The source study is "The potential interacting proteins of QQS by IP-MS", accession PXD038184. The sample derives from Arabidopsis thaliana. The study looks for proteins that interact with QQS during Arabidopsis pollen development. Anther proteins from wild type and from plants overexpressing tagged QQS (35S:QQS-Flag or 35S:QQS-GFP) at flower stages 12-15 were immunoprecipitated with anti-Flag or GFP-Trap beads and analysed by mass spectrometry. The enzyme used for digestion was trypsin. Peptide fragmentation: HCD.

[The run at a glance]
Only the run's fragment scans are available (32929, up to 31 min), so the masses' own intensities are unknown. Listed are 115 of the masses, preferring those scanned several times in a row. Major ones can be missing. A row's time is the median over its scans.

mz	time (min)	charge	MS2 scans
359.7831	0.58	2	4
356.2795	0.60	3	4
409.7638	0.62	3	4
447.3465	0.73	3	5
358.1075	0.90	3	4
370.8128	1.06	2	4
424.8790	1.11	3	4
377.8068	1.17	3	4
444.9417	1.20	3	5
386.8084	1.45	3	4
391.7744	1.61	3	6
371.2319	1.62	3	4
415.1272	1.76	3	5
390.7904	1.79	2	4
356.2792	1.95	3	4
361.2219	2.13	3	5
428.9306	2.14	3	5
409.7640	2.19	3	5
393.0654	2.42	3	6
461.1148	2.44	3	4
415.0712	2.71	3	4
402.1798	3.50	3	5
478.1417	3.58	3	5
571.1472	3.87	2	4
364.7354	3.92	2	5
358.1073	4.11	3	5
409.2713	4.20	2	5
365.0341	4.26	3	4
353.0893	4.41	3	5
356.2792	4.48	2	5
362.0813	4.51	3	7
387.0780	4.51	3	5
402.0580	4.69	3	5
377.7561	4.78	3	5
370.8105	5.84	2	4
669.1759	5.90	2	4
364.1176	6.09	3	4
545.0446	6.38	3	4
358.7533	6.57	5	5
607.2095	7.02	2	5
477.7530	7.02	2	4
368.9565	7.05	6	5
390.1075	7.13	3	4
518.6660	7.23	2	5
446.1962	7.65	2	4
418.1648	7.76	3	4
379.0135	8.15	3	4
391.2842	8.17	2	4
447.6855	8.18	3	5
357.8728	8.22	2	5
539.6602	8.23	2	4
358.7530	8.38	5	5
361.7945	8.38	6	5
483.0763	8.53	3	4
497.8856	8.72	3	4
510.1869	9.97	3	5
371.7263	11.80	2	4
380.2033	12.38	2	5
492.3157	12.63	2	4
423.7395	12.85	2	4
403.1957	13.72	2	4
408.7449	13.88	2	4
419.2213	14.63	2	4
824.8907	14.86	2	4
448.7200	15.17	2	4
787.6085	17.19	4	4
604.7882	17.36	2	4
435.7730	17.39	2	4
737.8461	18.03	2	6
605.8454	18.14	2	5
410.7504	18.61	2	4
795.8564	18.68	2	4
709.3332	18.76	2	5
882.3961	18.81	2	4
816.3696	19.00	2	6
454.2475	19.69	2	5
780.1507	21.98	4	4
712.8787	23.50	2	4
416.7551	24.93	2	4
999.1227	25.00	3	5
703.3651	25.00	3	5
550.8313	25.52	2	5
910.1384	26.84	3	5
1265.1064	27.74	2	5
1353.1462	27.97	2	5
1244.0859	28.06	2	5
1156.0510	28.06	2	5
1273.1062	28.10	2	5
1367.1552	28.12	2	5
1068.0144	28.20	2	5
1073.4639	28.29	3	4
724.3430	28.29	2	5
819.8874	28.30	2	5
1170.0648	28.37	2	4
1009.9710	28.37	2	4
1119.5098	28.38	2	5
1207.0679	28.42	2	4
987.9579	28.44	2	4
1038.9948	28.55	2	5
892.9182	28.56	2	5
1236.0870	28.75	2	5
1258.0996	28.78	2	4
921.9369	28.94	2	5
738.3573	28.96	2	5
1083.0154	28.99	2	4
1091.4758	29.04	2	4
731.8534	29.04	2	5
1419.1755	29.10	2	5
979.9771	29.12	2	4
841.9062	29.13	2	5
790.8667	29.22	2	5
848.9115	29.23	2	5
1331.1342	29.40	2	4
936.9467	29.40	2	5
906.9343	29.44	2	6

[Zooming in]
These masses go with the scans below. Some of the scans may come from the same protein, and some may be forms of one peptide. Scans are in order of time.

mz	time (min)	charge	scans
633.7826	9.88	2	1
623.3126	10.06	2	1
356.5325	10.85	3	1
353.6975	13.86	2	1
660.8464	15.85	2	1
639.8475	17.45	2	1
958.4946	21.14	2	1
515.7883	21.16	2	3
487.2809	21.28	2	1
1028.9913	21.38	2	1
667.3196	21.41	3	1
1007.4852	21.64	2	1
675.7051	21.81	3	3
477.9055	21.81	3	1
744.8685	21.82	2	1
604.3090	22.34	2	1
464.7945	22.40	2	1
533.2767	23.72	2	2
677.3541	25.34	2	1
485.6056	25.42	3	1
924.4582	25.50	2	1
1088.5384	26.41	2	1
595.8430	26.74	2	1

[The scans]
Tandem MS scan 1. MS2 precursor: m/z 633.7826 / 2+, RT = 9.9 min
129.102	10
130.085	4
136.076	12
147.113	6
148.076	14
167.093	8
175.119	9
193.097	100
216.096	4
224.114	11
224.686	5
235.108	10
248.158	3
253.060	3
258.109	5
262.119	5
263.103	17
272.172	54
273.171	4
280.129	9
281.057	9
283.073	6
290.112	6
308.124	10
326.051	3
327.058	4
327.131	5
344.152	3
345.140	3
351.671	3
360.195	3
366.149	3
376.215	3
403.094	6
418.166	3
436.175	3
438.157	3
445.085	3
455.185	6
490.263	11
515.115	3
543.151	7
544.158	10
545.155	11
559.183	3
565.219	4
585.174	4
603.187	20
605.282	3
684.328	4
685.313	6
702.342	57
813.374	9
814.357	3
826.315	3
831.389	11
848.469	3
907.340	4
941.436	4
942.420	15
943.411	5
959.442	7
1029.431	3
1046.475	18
Candidates:
1. [Carbamidomethyl]-YSQEPDNQTK, probability 0.85
Peak annotations: 129.10 (y1-18), 130.09 (y1-17), 136.08 (imm Y), 147.11 (y1), 193.10 (a1), 216.10 (internal SQ), 248.16 (y2), 258.11 (internal QE), 280.13 (a2), 290.11 (b2-18), 308.12 (b2), 327.13 (internal PDN), 345.14 (internal SQE), 351.67 (y6^2), 376.22 (y3), 418.17 (b3-18), 436.18 (b3), 455.19 (internal PDNQ), 490.26 (y4), 565.22 (b4), 605.28 (y5), 684.33 (y6-18), 685.31 (y6-17), 702.34 (y6), 813.37 (y7-18), 814.36 (y7-17), 831.39 (y7), 941.44 (y8-18), 942.42 (y8-17), 959.44 (y8), 1029.43 (y9-17), 1046.48 (y9)

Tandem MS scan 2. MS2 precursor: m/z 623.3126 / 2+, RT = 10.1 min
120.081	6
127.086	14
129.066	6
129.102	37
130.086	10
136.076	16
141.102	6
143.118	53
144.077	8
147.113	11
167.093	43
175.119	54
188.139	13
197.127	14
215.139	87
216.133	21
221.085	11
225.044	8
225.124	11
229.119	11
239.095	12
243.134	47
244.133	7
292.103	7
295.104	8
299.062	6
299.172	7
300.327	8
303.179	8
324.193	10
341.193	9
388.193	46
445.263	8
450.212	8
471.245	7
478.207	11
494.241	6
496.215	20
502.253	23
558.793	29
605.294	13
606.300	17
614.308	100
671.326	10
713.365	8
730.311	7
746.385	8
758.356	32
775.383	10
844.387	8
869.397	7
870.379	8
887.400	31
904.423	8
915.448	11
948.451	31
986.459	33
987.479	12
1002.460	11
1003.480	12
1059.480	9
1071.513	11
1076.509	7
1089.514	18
Candidates:
1. EIVESNENRR, probability 0.99
Peak annotations: 175.12 (y1), 215.14 (a2), 225.12 (b2-18), 229.12 (internal VE), 243.13 (b2), 324.19 (b3-18), 388.19 (y6^2), 445.26 (y3), 471.25 (b4), 502.25 (y8^2), 558.79 (y9^2), 614.31 (prec-18^2), 671.33 (y5-17), 758.36 (y6-17), 775.38 (y6), 887.40 (y7-17), 904.42 (y7), 986.46 (y8-17), 1003.48 (y8), 1071.51 (b9)

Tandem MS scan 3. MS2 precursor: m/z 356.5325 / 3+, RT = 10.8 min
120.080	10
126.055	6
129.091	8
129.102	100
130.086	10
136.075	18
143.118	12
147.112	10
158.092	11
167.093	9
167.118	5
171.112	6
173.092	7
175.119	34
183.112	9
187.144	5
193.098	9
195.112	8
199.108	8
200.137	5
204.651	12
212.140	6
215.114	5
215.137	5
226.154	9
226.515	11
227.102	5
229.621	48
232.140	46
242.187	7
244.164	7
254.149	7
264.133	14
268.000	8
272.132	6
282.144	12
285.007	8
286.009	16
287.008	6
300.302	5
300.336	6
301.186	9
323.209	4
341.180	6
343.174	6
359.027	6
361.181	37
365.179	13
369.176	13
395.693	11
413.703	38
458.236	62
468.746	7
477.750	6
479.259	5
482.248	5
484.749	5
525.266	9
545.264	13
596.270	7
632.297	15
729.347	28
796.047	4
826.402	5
Candidates:
1. IKPPSSPEGR, probability 0.99
Peak annotations: 158.09 (y1-17), 167.12 (internal PP-28), 175.12 (y1), 195.11 (internal PP), 199.11 (internal PE-28), 215.11 (y2-17), 226.15 (internal KP), 227.10 (internal PE), 229.62 (y4^2), 232.14 (y2), 242.19 (b2), 264.13 (y5-18^2), 282.14 (internal PPS), 323.21 (internal KPP), 343.17 (y3-18), 361.18 (y3), 365.18 (y7^2), 369.18 (internal PPSS), 413.70 (y8^2), 458.24 (y4), 468.75 (y9-18^2), 477.75 (y9^2), 545.26 (y5), 632.30 (y6), 729.35 (y7), 826.40 (y8)

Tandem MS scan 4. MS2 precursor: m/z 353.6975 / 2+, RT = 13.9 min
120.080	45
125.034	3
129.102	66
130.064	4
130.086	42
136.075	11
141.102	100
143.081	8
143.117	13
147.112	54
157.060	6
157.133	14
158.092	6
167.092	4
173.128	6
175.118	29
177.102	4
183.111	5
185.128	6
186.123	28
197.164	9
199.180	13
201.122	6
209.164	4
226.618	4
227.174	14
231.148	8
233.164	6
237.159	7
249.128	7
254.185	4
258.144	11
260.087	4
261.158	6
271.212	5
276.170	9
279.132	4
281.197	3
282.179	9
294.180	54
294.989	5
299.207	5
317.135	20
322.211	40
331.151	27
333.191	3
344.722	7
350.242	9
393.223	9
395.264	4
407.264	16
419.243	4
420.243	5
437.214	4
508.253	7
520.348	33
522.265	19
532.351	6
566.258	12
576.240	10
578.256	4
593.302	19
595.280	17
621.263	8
Candidates: unassigned

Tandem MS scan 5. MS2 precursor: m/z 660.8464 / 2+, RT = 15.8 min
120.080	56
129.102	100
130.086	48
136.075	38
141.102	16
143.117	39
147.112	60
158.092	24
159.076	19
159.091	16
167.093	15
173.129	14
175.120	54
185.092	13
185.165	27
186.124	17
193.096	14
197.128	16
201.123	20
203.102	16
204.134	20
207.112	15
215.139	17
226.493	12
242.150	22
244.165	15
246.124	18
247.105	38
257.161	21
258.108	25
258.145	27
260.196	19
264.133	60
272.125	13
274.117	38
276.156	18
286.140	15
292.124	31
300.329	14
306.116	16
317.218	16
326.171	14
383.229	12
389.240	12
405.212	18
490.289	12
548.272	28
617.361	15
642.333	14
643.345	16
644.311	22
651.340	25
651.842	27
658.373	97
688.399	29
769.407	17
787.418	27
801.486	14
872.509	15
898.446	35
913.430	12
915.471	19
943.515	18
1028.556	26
Candidates: no confident match

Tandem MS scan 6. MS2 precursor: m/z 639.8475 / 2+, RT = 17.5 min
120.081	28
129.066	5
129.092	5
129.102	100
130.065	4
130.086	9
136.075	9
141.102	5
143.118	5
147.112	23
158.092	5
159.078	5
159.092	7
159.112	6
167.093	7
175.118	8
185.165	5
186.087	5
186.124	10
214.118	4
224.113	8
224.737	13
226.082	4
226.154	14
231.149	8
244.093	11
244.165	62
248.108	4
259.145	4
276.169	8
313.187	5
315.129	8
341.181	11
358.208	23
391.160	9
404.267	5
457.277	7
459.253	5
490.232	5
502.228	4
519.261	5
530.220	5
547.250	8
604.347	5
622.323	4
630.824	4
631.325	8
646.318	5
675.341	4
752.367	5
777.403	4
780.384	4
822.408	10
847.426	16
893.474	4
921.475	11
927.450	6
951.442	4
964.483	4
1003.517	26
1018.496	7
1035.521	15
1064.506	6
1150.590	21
Candidates:
1. KFGVNEFVNPK, probability 0.99
Peak annotations: 120.08 (imm F), 129.10 (y1-18), 130.09 (y1-17), 147.11 (y1), 186.12 (internal VN-28), 214.12 (internal VN), 226.08 (internal NE-18), 226.15 (y2-18), 244.09 (internal NE), 244.17 (y2), 259.15 (b2-17), 276.17 (b2), 341.18 (y3-17), 358.21 (y3), 391.16 (internal NEF), 457.28 (y4), 490.23 (internal VNEF), 604.35 (y5), 631.33 (prec-17^2), 675.34 (b6), 822.41 (b7), 847.43 (y7), 921.48 (b8), 1003.52 (y9), 1018.50 (b9-17), 1035.52 (b9), 1150.59 (y10)

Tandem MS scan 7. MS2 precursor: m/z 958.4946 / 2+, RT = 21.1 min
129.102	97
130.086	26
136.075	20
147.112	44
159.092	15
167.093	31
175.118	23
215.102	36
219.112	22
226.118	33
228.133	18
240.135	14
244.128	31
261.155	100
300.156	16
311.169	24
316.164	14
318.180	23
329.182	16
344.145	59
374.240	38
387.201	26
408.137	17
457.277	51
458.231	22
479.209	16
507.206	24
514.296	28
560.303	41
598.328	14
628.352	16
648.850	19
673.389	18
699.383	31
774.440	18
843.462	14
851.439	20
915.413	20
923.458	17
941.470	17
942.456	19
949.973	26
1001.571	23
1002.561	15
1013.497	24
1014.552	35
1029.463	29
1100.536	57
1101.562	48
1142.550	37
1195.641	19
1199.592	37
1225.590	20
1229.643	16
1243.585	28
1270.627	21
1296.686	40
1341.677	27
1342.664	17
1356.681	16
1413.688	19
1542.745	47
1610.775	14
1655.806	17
Candidates:
1. VDEYITH[Carbamidomethyl]NLTLGEINK, probability 0.90
Peak annotations: 129.10 (y1-18), 130.09 (y1-17), 136.08 (imm Y), 147.11 (y1), 215.10 (b2), 228.13 (internal NL), 244.13 (y2-17), 261.16 (y2), 300.16 (internal LGE), 311.17 (internal NLT-18), 329.18 (internal NLT), 344.15 (b3), 374.24 (y3), 408.14 (internal DEY), 479.21 (a4), 507.21 (b4), 560.30 (y5), 598.33 (y10^2), 648.85 (y11^2), 673.39 (y6), 774.44 (y7), 851.44 (y14^2), 915.41 (b7), 949.97 (prec-17^2), 1001.57 (y9), 1029.46 (b8), 1142.55 (b9), 1195.64 (y10), 1225.59 (b10-18), 1243.59 (b10), 1296.69 (y11), 1356.68 (b11), 1413.69 (b12), 1542.75 (b13), 1655.81 (b14)

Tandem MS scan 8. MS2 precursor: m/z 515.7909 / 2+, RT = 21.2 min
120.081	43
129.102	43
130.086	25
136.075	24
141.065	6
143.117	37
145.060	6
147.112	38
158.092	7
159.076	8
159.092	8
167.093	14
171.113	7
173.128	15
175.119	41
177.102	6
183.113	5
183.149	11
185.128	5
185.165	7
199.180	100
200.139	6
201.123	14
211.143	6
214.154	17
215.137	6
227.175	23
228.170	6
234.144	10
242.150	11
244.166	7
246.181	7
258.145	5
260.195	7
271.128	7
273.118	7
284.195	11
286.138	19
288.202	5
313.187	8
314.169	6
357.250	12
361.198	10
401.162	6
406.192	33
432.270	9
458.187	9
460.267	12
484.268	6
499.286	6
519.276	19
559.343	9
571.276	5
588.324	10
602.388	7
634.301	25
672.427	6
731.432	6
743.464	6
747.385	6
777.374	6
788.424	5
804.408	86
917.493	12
Candidates:
1. IIGIDID[Carbamidomethyl]SK, probability 0.90
Peak annotations: 129.10 (y1-18), 130.09 (y1-17), 143.12 (internal IG-28), 147.11 (y1), 171.11 (internal IG), 199.18 (a2), 227.18 (b2), 234.14 (y2), 258.15 (internal ID[Carbamidomethyl]-28), 284.20 (b3), 286.14 (internal ID[Carbamidomethyl]), 401.16 (internal DID[Carbamidomethyl]), 406.19 (y3), 519.28 (y4), 634.30 (y5), 747.39 (y6), 804.41 (y7), 917.49 (y8)

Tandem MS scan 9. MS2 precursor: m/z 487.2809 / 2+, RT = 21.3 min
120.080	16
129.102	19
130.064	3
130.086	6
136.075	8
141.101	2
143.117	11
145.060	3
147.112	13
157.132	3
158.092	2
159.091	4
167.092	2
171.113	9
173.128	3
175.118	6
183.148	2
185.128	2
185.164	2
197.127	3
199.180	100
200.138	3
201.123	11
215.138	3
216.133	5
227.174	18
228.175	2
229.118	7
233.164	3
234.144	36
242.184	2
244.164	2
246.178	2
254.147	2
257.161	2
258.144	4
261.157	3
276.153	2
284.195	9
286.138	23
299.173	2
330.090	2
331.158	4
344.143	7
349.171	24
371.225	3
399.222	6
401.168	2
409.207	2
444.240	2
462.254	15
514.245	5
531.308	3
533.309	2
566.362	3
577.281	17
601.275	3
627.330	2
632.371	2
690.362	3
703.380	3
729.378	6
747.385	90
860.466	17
Relative to scan 8, this peptide measures about 57.02 Da lighter. Shared peaks include that scan's b2, b3, y1 and y2. Moved by the same mass: that scan's y3 to 349.17, y4 to 462.25, y5 to 577.28, y6 to 690.36, y7 to 747.39.
Candidates:
1. IIGIDIDSK, probability 0.99
Peak annotations: 129.10 (y1-18), 130.09 (y1-17), 143.12 (internal IG-28), 147.11 (y1), 171.11 (internal IG), 199.18 (a2), 201.12 (internal ID-28), 216.13 (y2-18), 227.17 (b2), 229.12 (internal ID), 234.14 (y2), 284.20 (b3), 286.14 (internal GID), 331.16 (y3-18), 344.14 (internal DID), 349.17 (y3), 399.22 (internal IGID), 444.24 (y4-18), 462.25 (y4), 577.28 (y5), 690.36 (y6), 729.38 (y7-18), 747.39 (y7), 860.47 (y8)

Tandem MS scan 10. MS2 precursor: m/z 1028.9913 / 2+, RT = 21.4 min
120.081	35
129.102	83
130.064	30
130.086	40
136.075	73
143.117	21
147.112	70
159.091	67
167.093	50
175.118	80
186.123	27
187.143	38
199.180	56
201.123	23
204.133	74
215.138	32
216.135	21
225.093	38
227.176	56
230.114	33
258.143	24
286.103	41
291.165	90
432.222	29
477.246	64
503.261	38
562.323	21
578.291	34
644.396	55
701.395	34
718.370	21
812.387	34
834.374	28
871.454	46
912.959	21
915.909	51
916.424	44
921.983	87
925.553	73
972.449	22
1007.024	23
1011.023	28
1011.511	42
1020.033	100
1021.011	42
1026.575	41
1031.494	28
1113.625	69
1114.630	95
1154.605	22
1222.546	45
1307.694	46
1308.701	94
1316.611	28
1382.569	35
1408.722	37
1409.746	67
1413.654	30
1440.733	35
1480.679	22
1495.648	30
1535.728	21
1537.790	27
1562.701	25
Candidates:
1. ILYTALC[Carbamidomethyl]H[Carbamidomethyl]TDAYTWSGK, probability 0.50
2. ILYTALC[Carbamidomethyl]HTD[Carbamidomethyl]AYTWSGK, probability 0.25
The site of the modification is ambiguous.
Peak annotations under the best match: 129.10 (y1-18), 130.09 (y1-17), 136.08 (imm Y), 147.11 (y1), 159.09 (imm W), 186.12 (y2-18), 199.18 (a2), 204.13 (y2), 227.18 (b2), 291.17 (y3), 477.25 (y4), 562.32 (b5), 578.29 (y5), 812.39 (y7), 834.37 (y14^2), 915.91 (y15^2), 972.45 (y16^2), 1011.51 (b8-18), 1222.55 (y10), 1316.61 (b11), 1382.57 (y11), 1495.65 (y12), 1562.70 (b13-18)

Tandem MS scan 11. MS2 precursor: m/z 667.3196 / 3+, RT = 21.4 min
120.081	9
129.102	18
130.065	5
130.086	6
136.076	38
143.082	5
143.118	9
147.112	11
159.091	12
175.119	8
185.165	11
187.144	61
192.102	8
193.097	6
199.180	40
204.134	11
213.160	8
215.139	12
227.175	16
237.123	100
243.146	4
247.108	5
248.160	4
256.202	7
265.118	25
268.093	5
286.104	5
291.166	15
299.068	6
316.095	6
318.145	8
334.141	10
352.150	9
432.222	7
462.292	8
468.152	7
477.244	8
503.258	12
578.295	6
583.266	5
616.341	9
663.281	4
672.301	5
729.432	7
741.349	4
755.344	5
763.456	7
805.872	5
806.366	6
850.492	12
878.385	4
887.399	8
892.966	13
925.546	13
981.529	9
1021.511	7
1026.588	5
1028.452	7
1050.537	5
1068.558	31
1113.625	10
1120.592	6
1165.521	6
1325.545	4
Candidates:
1. ILYTALC[Carbamidomethyl]HTDAYTWSGK, probability 0.90
Peak annotations: 129.10 (y1-18), 130.09 (y1-17), 136.08 (imm Y), 147.11 (y1), 159.09 (imm W), 199.18 (a2), 204.13 (y2), 227.18 (b2), 291.17 (y3), 477.24 (y4), 578.30 (y5), 583.27 (y10^2), 663.28 (y11^2), 741.35 (y6), 755.34 (y13^2), 805.87 (y14^2), 878.39 (y15-18^2), 887.40 (y15^2), 1165.52 (y10), 1325.55 (y11)

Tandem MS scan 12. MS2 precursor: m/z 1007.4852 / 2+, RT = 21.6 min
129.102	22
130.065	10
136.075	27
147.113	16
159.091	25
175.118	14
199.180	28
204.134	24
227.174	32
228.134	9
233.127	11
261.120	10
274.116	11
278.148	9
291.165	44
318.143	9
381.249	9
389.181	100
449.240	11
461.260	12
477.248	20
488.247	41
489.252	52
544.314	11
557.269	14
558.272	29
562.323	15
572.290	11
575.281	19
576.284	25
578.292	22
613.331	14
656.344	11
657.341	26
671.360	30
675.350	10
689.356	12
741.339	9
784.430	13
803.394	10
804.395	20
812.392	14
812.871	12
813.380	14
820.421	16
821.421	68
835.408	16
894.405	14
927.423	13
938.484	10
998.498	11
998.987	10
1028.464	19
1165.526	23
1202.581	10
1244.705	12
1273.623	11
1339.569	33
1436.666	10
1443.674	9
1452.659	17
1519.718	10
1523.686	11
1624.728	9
Compared with scan 11, the neutral mass is about 14.02 Da heavier. The peaks in common include that scan's b2, y1, y2, y3, y4, y5 and y10. Shifted by that mass, divided by the ion's charge: scan 11's y11 to 1339.57, y14^2 to 812.87, y15^2 to 894.41.
Candidates:
1. ILYTALC[Propionamide]HTDAYTWSGK, probability 0.90
Peak annotations: 129.10 (y1-18), 136.08 (imm Y), 147.11 (y1), 159.09 (imm W), 199.18 (a2), 204.13 (y2), 227.17 (b2), 274.12 (internal WS), 291.17 (y3), 449.24 (internal LYTA), 477.25 (y4), 544.31 (b5-18), 562.32 (b5), 578.29 (y5), 812.39 (y7), 812.87 (y14^2), 813.38 (y14^2 isotope), 894.41 (y15^2), 927.42 (y8), 1028.46 (y9), 1165.53 (y10), 1202.58 (b10), 1273.62 (b11), 1339.57 (y11), 1452.66 (y12), 1519.72 (b13-18), 1523.69 (y13), 1624.73 (y14)

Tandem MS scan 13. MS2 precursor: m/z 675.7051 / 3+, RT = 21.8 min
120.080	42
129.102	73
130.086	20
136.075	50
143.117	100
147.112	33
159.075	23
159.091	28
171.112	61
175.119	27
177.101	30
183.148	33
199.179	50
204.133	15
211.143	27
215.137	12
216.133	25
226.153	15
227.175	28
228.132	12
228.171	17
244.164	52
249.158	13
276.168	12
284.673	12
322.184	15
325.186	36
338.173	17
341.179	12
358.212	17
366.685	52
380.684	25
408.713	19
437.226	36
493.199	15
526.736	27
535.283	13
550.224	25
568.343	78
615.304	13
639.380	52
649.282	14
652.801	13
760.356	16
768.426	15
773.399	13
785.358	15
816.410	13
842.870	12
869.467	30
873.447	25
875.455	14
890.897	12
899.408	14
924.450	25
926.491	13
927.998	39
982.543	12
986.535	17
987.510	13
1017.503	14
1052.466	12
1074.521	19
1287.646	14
Candidates:
1. VAPEEHPILLTE[Carbamidomethyl]APLNPK, probability 0.35
Peak annotations: 129.10 (y1-18), 130.09 (y1-17), 143.12 (a2), 147.11 (y1), 171.11 (b2), 226.15 (y2-18), 244.16 (y2), 284.67 (y5^2), 325.19 (internal PLN), 341.18 (y3-17), 380.68 (b7^2), 437.23 (b8^2), 493.20 (internal PEEH), 568.34 (y5), 639.38 (y6), 760.36 (b7), 873.45 (b8), 926.49 (y8), 928.00 (y16^2), 986.54 (b9)

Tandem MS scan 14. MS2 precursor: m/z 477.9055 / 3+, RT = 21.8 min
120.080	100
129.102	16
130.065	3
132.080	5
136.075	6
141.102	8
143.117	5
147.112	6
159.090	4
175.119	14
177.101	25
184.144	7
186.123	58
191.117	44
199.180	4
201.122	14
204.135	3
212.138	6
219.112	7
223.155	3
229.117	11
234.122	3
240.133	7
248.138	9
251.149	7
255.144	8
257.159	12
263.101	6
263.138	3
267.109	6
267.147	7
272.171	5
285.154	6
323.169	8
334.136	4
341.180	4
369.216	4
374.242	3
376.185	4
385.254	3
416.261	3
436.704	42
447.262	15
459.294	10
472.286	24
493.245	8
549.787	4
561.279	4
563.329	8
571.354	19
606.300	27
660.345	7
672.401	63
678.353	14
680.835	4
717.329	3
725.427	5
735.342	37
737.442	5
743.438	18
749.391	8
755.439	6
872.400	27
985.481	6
Candidates:
1. AFDLLHEGTC[Carbamidomethyl]LR, probability 0.99
Peak annotations: 120.08 (imm F), 175.12 (y1), 191.12 (a2), 219.11 (b2), 334.14 (b3), 376.19 (internal FDL), 436.70 (y7^2), 493.25 (y8^2), 549.79 (y9^2), 606.30 (y5), 680.84 (y11^2), 717.33 (y6-18), 735.34 (y6), 872.40 (y7), 985.48 (y8)

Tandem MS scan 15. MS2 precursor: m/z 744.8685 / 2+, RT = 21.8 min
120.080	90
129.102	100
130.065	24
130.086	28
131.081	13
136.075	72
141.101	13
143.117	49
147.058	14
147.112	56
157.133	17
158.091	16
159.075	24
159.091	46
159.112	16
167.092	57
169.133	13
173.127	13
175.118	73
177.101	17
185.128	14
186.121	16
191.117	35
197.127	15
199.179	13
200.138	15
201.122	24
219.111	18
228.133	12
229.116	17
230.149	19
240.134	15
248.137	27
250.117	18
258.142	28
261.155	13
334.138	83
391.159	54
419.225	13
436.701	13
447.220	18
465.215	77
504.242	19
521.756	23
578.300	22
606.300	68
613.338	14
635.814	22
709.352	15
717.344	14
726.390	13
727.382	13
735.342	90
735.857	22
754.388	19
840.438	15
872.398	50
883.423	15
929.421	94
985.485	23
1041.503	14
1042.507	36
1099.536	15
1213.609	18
Candidates: no confident match

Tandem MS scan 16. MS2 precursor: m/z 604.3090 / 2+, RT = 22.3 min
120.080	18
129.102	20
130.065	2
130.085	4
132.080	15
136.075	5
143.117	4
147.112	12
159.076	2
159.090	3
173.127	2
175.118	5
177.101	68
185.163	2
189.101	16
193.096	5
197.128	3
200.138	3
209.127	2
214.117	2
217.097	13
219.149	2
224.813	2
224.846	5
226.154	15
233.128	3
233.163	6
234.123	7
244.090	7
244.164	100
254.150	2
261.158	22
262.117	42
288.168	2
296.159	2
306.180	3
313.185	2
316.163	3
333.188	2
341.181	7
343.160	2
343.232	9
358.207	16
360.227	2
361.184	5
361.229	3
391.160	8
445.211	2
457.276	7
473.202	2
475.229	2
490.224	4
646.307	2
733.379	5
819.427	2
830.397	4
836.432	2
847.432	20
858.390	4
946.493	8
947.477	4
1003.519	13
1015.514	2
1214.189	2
Against scan 6, the neutral mass is about 71.08 Da lighter. The peaks in common include scan 6's y1, y2, y3, y4, y7 and y9.
Candidates:
1. [Carbamidomethyl]-FGVNEFVNPK, probability 0.90
Peak annotations: 120.08 (imm F), 129.10 (y1-18), 130.09 (y1-17), 147.11 (y1), 177.10 (a1), 214.12 (internal VN), 226.15 (y2-18), 234.12 (a2), 244.09 (internal NE), 244.16 (y2), 262.12 (b2), 333.19 (a3), 341.18 (y3-17), 343.16 (internal VNE), 358.21 (y3), 361.18 (b3), 391.16 (internal NEF), 457.28 (y4), 475.23 (b4), 490.22 (internal VNEF), 733.38 (y6), 830.40 (y7-17), 847.43 (y7), 946.49 (y8), 1003.52 (y9)

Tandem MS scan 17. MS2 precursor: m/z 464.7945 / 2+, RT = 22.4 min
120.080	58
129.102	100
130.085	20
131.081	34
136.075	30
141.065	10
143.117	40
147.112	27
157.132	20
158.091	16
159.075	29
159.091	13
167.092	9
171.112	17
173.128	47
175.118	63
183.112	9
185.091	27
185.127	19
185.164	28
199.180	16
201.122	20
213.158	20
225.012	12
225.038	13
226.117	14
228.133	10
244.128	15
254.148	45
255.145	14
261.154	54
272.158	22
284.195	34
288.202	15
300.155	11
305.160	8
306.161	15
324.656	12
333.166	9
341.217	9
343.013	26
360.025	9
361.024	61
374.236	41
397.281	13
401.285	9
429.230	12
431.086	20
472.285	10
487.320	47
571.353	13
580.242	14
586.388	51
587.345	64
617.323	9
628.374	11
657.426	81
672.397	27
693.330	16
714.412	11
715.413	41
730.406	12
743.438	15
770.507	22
Candidates:
1. ASLAVLLNK, probability 0.99
Peak annotations: 129.10 (y1-18), 130.09 (y1-17), 131.08 (a2), 141.07 (b2-18), 147.11 (y1), 159.08 (b2), 244.13 (y2-17), 254.15 (b3-18), 261.15 (y2), 272.16 (b3), 284.20 (internal LAV), 341.22 (internal LLN), 374.24 (y3), 397.28 (internal LAVL), 487.32 (y4), 586.39 (y5), 657.43 (y6), 770.51 (y7)

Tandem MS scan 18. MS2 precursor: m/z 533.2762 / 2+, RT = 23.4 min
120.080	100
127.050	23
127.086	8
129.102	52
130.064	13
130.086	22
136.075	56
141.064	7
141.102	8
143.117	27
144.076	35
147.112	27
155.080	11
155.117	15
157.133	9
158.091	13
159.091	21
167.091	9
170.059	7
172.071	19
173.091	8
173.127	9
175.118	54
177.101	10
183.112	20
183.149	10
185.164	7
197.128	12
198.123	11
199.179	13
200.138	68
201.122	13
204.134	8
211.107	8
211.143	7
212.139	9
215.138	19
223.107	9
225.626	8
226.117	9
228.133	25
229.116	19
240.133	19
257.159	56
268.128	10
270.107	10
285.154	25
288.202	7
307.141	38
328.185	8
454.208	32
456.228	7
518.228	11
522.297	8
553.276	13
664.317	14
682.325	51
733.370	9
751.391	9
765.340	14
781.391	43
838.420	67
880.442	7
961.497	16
Candidates:
1. NLGVC[Carbamidomethyl]SFLR, probability 0.90
Peak annotations: 120.08 (imm F), 158.09 (y1-17), 175.12 (y1), 200.14 (a2), 211.11 (b2-17), 228.13 (b2), 257.16 (a3), 268.13 (b3-17), 285.15 (b3), 288.20 (y2), 522.30 (y4), 664.32 (y5-18), 682.33 (y5), 781.39 (y6), 838.42 (y7)

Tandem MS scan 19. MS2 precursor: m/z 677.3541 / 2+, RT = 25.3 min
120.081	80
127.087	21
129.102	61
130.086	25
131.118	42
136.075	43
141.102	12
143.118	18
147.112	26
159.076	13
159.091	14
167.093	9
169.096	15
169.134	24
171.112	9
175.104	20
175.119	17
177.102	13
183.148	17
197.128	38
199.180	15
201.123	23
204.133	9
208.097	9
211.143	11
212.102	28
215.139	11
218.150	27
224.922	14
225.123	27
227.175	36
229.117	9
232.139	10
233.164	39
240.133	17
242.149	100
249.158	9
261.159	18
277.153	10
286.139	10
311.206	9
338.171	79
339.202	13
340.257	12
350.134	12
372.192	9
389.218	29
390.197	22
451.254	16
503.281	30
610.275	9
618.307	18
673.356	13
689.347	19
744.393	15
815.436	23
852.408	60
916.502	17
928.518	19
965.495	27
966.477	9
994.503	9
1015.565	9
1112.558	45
Candidates:
1. LQFIYADLGDAK, probability 0.99
Peak annotations: 120.08 (imm F), 129.10 (y1-18), 130.09 (y1-17), 136.08 (imm Y), 143.12 (internal LG-28), 147.11 (y1), 171.11 (internal LG), 201.12 (y2-17), 218.15 (y2), 225.12 (b2-17), 229.12 (internal DL), 233.16 (internal FI-28), 242.15 (b2), 249.16 (internal IY-28), 261.16 (internal FI), 277.15 (internal IY), 286.14 (internal DLG), 350.13 (internal YAD), 372.19 (b3-17), 389.22 (b3), 390.20 (y4), 503.28 (y5), 618.31 (y6), 689.35 (y7), 852.41 (y8), 965.50 (y9), 1112.56 (y10)

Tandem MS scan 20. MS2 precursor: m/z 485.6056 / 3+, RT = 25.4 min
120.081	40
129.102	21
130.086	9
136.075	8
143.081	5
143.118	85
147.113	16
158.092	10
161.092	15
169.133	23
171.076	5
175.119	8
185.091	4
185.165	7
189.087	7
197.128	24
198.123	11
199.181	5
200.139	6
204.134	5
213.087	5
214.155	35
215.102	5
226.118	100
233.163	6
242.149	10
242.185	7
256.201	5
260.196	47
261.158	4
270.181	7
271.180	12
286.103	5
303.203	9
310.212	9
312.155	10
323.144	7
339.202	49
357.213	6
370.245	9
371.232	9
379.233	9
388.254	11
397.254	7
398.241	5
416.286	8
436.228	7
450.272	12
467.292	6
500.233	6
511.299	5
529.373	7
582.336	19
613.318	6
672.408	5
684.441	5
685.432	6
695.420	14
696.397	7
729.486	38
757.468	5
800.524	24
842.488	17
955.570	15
Candidates:
1. TSDPVLFIANHLK, probability 0.99
Peak annotations: 120.08 (imm F), 129.10 (y1-18), 130.09 (y1-17), 147.11 (y1), 161.09 (a2), 171.08 (b2-18), 189.09 (b2), 242.19 (y2-18), 260.20 (y2), 286.10 (b3-18), 310.21 (internal PVL), 312.16 (internal DPV), 323.14 (internal ANH), 397.25 (y3), 436.23 (internal IANH), 500.23 (b5), 511.30 (y4), 582.34 (y5), 613.32 (b6), 695.42 (y6), 842.49 (y7), 955.57 (y8)

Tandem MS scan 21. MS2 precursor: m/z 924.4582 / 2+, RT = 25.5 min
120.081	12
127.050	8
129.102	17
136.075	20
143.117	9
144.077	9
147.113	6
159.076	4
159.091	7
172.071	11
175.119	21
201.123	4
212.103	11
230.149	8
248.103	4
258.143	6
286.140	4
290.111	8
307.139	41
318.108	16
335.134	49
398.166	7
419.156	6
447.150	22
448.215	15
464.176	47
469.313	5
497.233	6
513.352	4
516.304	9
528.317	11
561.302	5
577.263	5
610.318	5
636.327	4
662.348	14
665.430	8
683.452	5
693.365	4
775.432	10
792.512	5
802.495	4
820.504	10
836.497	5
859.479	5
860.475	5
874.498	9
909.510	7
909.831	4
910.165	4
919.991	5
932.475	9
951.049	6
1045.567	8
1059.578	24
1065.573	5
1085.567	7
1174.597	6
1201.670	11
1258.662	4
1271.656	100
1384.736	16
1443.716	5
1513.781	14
Candidates:
1. [Carbamidomethyl]-NYELPDGQVITIGSER, probability 0.85
Peak annotations: 136.08 (imm Y), 144.08 (a1), 172.07 (b1), 175.12 (y1), 258.14 (internal IGS), 307.14 (a2), 318.11 (b2-17), 335.13 (b2), 398.17 (internal PDGQ), 447.15 (b3-17), 448.22 (y4), 464.18 (b3), 497.23 (internal PDGQV), 561.30 (y5), 577.26 (b4), 610.32 (internal PDGQVI), 636.33 (y12^2), 662.35 (y6), 775.43 (y7), 874.50 (y8), 1059.58 (y10), 1174.60 (y11), 1271.66 (y12), 1384.74 (y13), 1513.78 (y14)

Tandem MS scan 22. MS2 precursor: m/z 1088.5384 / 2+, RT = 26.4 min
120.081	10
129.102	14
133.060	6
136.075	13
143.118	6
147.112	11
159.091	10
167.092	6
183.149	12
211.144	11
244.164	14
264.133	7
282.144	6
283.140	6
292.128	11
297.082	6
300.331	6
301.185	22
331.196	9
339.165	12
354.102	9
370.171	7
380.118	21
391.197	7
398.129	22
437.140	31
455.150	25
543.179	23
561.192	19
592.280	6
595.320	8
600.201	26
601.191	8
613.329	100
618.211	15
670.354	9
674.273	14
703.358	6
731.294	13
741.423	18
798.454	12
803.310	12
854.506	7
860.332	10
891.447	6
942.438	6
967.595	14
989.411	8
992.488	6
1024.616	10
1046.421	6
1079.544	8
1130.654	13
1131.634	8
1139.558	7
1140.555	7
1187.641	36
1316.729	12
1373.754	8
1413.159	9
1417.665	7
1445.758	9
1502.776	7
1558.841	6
Candidates: unknown

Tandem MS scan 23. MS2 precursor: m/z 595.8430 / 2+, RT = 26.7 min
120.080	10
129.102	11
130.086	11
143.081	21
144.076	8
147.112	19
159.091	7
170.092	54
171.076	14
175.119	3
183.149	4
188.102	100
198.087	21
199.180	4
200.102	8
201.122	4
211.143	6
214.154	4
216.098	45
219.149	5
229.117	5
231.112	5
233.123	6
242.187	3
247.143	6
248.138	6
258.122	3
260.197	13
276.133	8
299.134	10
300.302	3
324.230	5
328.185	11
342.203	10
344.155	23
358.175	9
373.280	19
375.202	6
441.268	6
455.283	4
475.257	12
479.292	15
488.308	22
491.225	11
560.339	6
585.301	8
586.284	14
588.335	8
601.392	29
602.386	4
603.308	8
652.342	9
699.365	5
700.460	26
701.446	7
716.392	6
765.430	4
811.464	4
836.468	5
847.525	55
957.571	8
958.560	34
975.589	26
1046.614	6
Candidates:
1. [Carbamidomethyl]-SAQFVLDLLK, probability 0.85
Peak annotations: 120.08 (imm F), 129.10 (y1-18), 130.09 (y1-17), 147.11 (y1), 188.10 (a2), 198.09 (b2-18), 200.10 (internal AQ), 201.12 (internal LD-28), 216.10 (b2), 219.15 (internal FV-28), 229.12 (internal LD), 242.19 (y2-18), 247.14 (internal FV), 248.14 (internal QF-28), 260.20 (y2), 276.13 (internal QF), 328.19 (internal VLD), 342.20 (internal LDL), 344.16 (b3), 373.28 (y3), 375.20 (internal QFV), 441.27 (internal VLDL), 455.28 (internal LDLL), 475.26 (internal FVLD), 479.29 (y8-18^2), 488.31 (y4), 491.23 (b4), 601.39 (y5), 700.46 (y6), 847.53 (y7), 957.57 (y8-18), 958.56 (y8-17), 975.59 (y8), 1046.61 (y9)

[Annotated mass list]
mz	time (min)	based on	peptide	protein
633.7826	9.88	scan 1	[Carbamidomethyl]-YSQEPDNQTK	RPL17B
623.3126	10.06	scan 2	EIVESNENRR	At3g02760
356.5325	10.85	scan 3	IKPPSSPEGR	PGI1
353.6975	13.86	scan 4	unassigned	-
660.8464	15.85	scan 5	unassigned	-
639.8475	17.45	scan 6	KFGVNEFVNPK	ADH2
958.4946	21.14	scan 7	VDEYITH[Carbamidomethyl]NLTLGEINK	ADH2
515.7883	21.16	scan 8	IIGIDID[Carbamidomethyl]SK	ADH2
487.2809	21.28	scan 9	IIGIDIDSK	ADH2
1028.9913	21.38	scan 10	ILYTALC[Carbamidomethyl]H[Carbamidomethyl]TDAYTWSGK (uncertain)	ADH2, if the peptide is right
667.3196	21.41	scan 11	ILYTALC[Carbamidomethyl]HTDAYTWSGK	ADH2
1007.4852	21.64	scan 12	ILYTALC[Propionamide]HTDAYTWSGK	ADH2
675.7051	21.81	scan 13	VAPEEHPILLTE[Carbamidomethyl]APLNPK (only a guess)	ACT1, if the peptide is right
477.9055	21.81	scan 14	AFDLLHEGTC[Carbamidomethyl]LR	ADH2
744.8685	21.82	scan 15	unassigned	-
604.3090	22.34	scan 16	[Carbamidomethyl]-FGVNEFVNPK	ADH2
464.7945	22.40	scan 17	ASLAVLLNK	At3g02760
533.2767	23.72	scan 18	NLGVC[Carbamidomethyl]SFLR	At3g02760
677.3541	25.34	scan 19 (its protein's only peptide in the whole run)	LQFIYADLGDAK	At4g20460 (or a close relative) (rests on one peptide)
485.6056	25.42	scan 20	TSDPVLFIANHLK	ENO3
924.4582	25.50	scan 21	[Carbamidomethyl]-NYELPDGQVITIGSER	ACT1
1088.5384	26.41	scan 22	unassigned	-
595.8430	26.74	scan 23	[Carbamidomethyl]-SAQFVLDLLK	RPL17B (or a close relative)

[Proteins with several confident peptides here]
- Scans 1 and 23: 2 peptides of Large ribosomal subunit protein uL22y (RPL17B, P51413). These scans cover residues 4-13 and 88-97 of its 175 residues. 1 of the peptides could also come from a close relative.
- Scans 2, 17 and 18: 3 peptides of Histidine--tRNA ligase, cytoplasmic (At3g02760, F4IYF8). These scans cover residues 68-76, 264-272 and 435-444 of its 883 residues.
- Scans 6, 7, 8, 9, 11, 12, 14 and 16: 6 peptides of Alcohol dehydrogenase class-3 (ADH2, Q96533). These scans cover residues 41-57, 222-230, 237-247 and 345-372 of its 379 residues. Scan 10 may belong here too.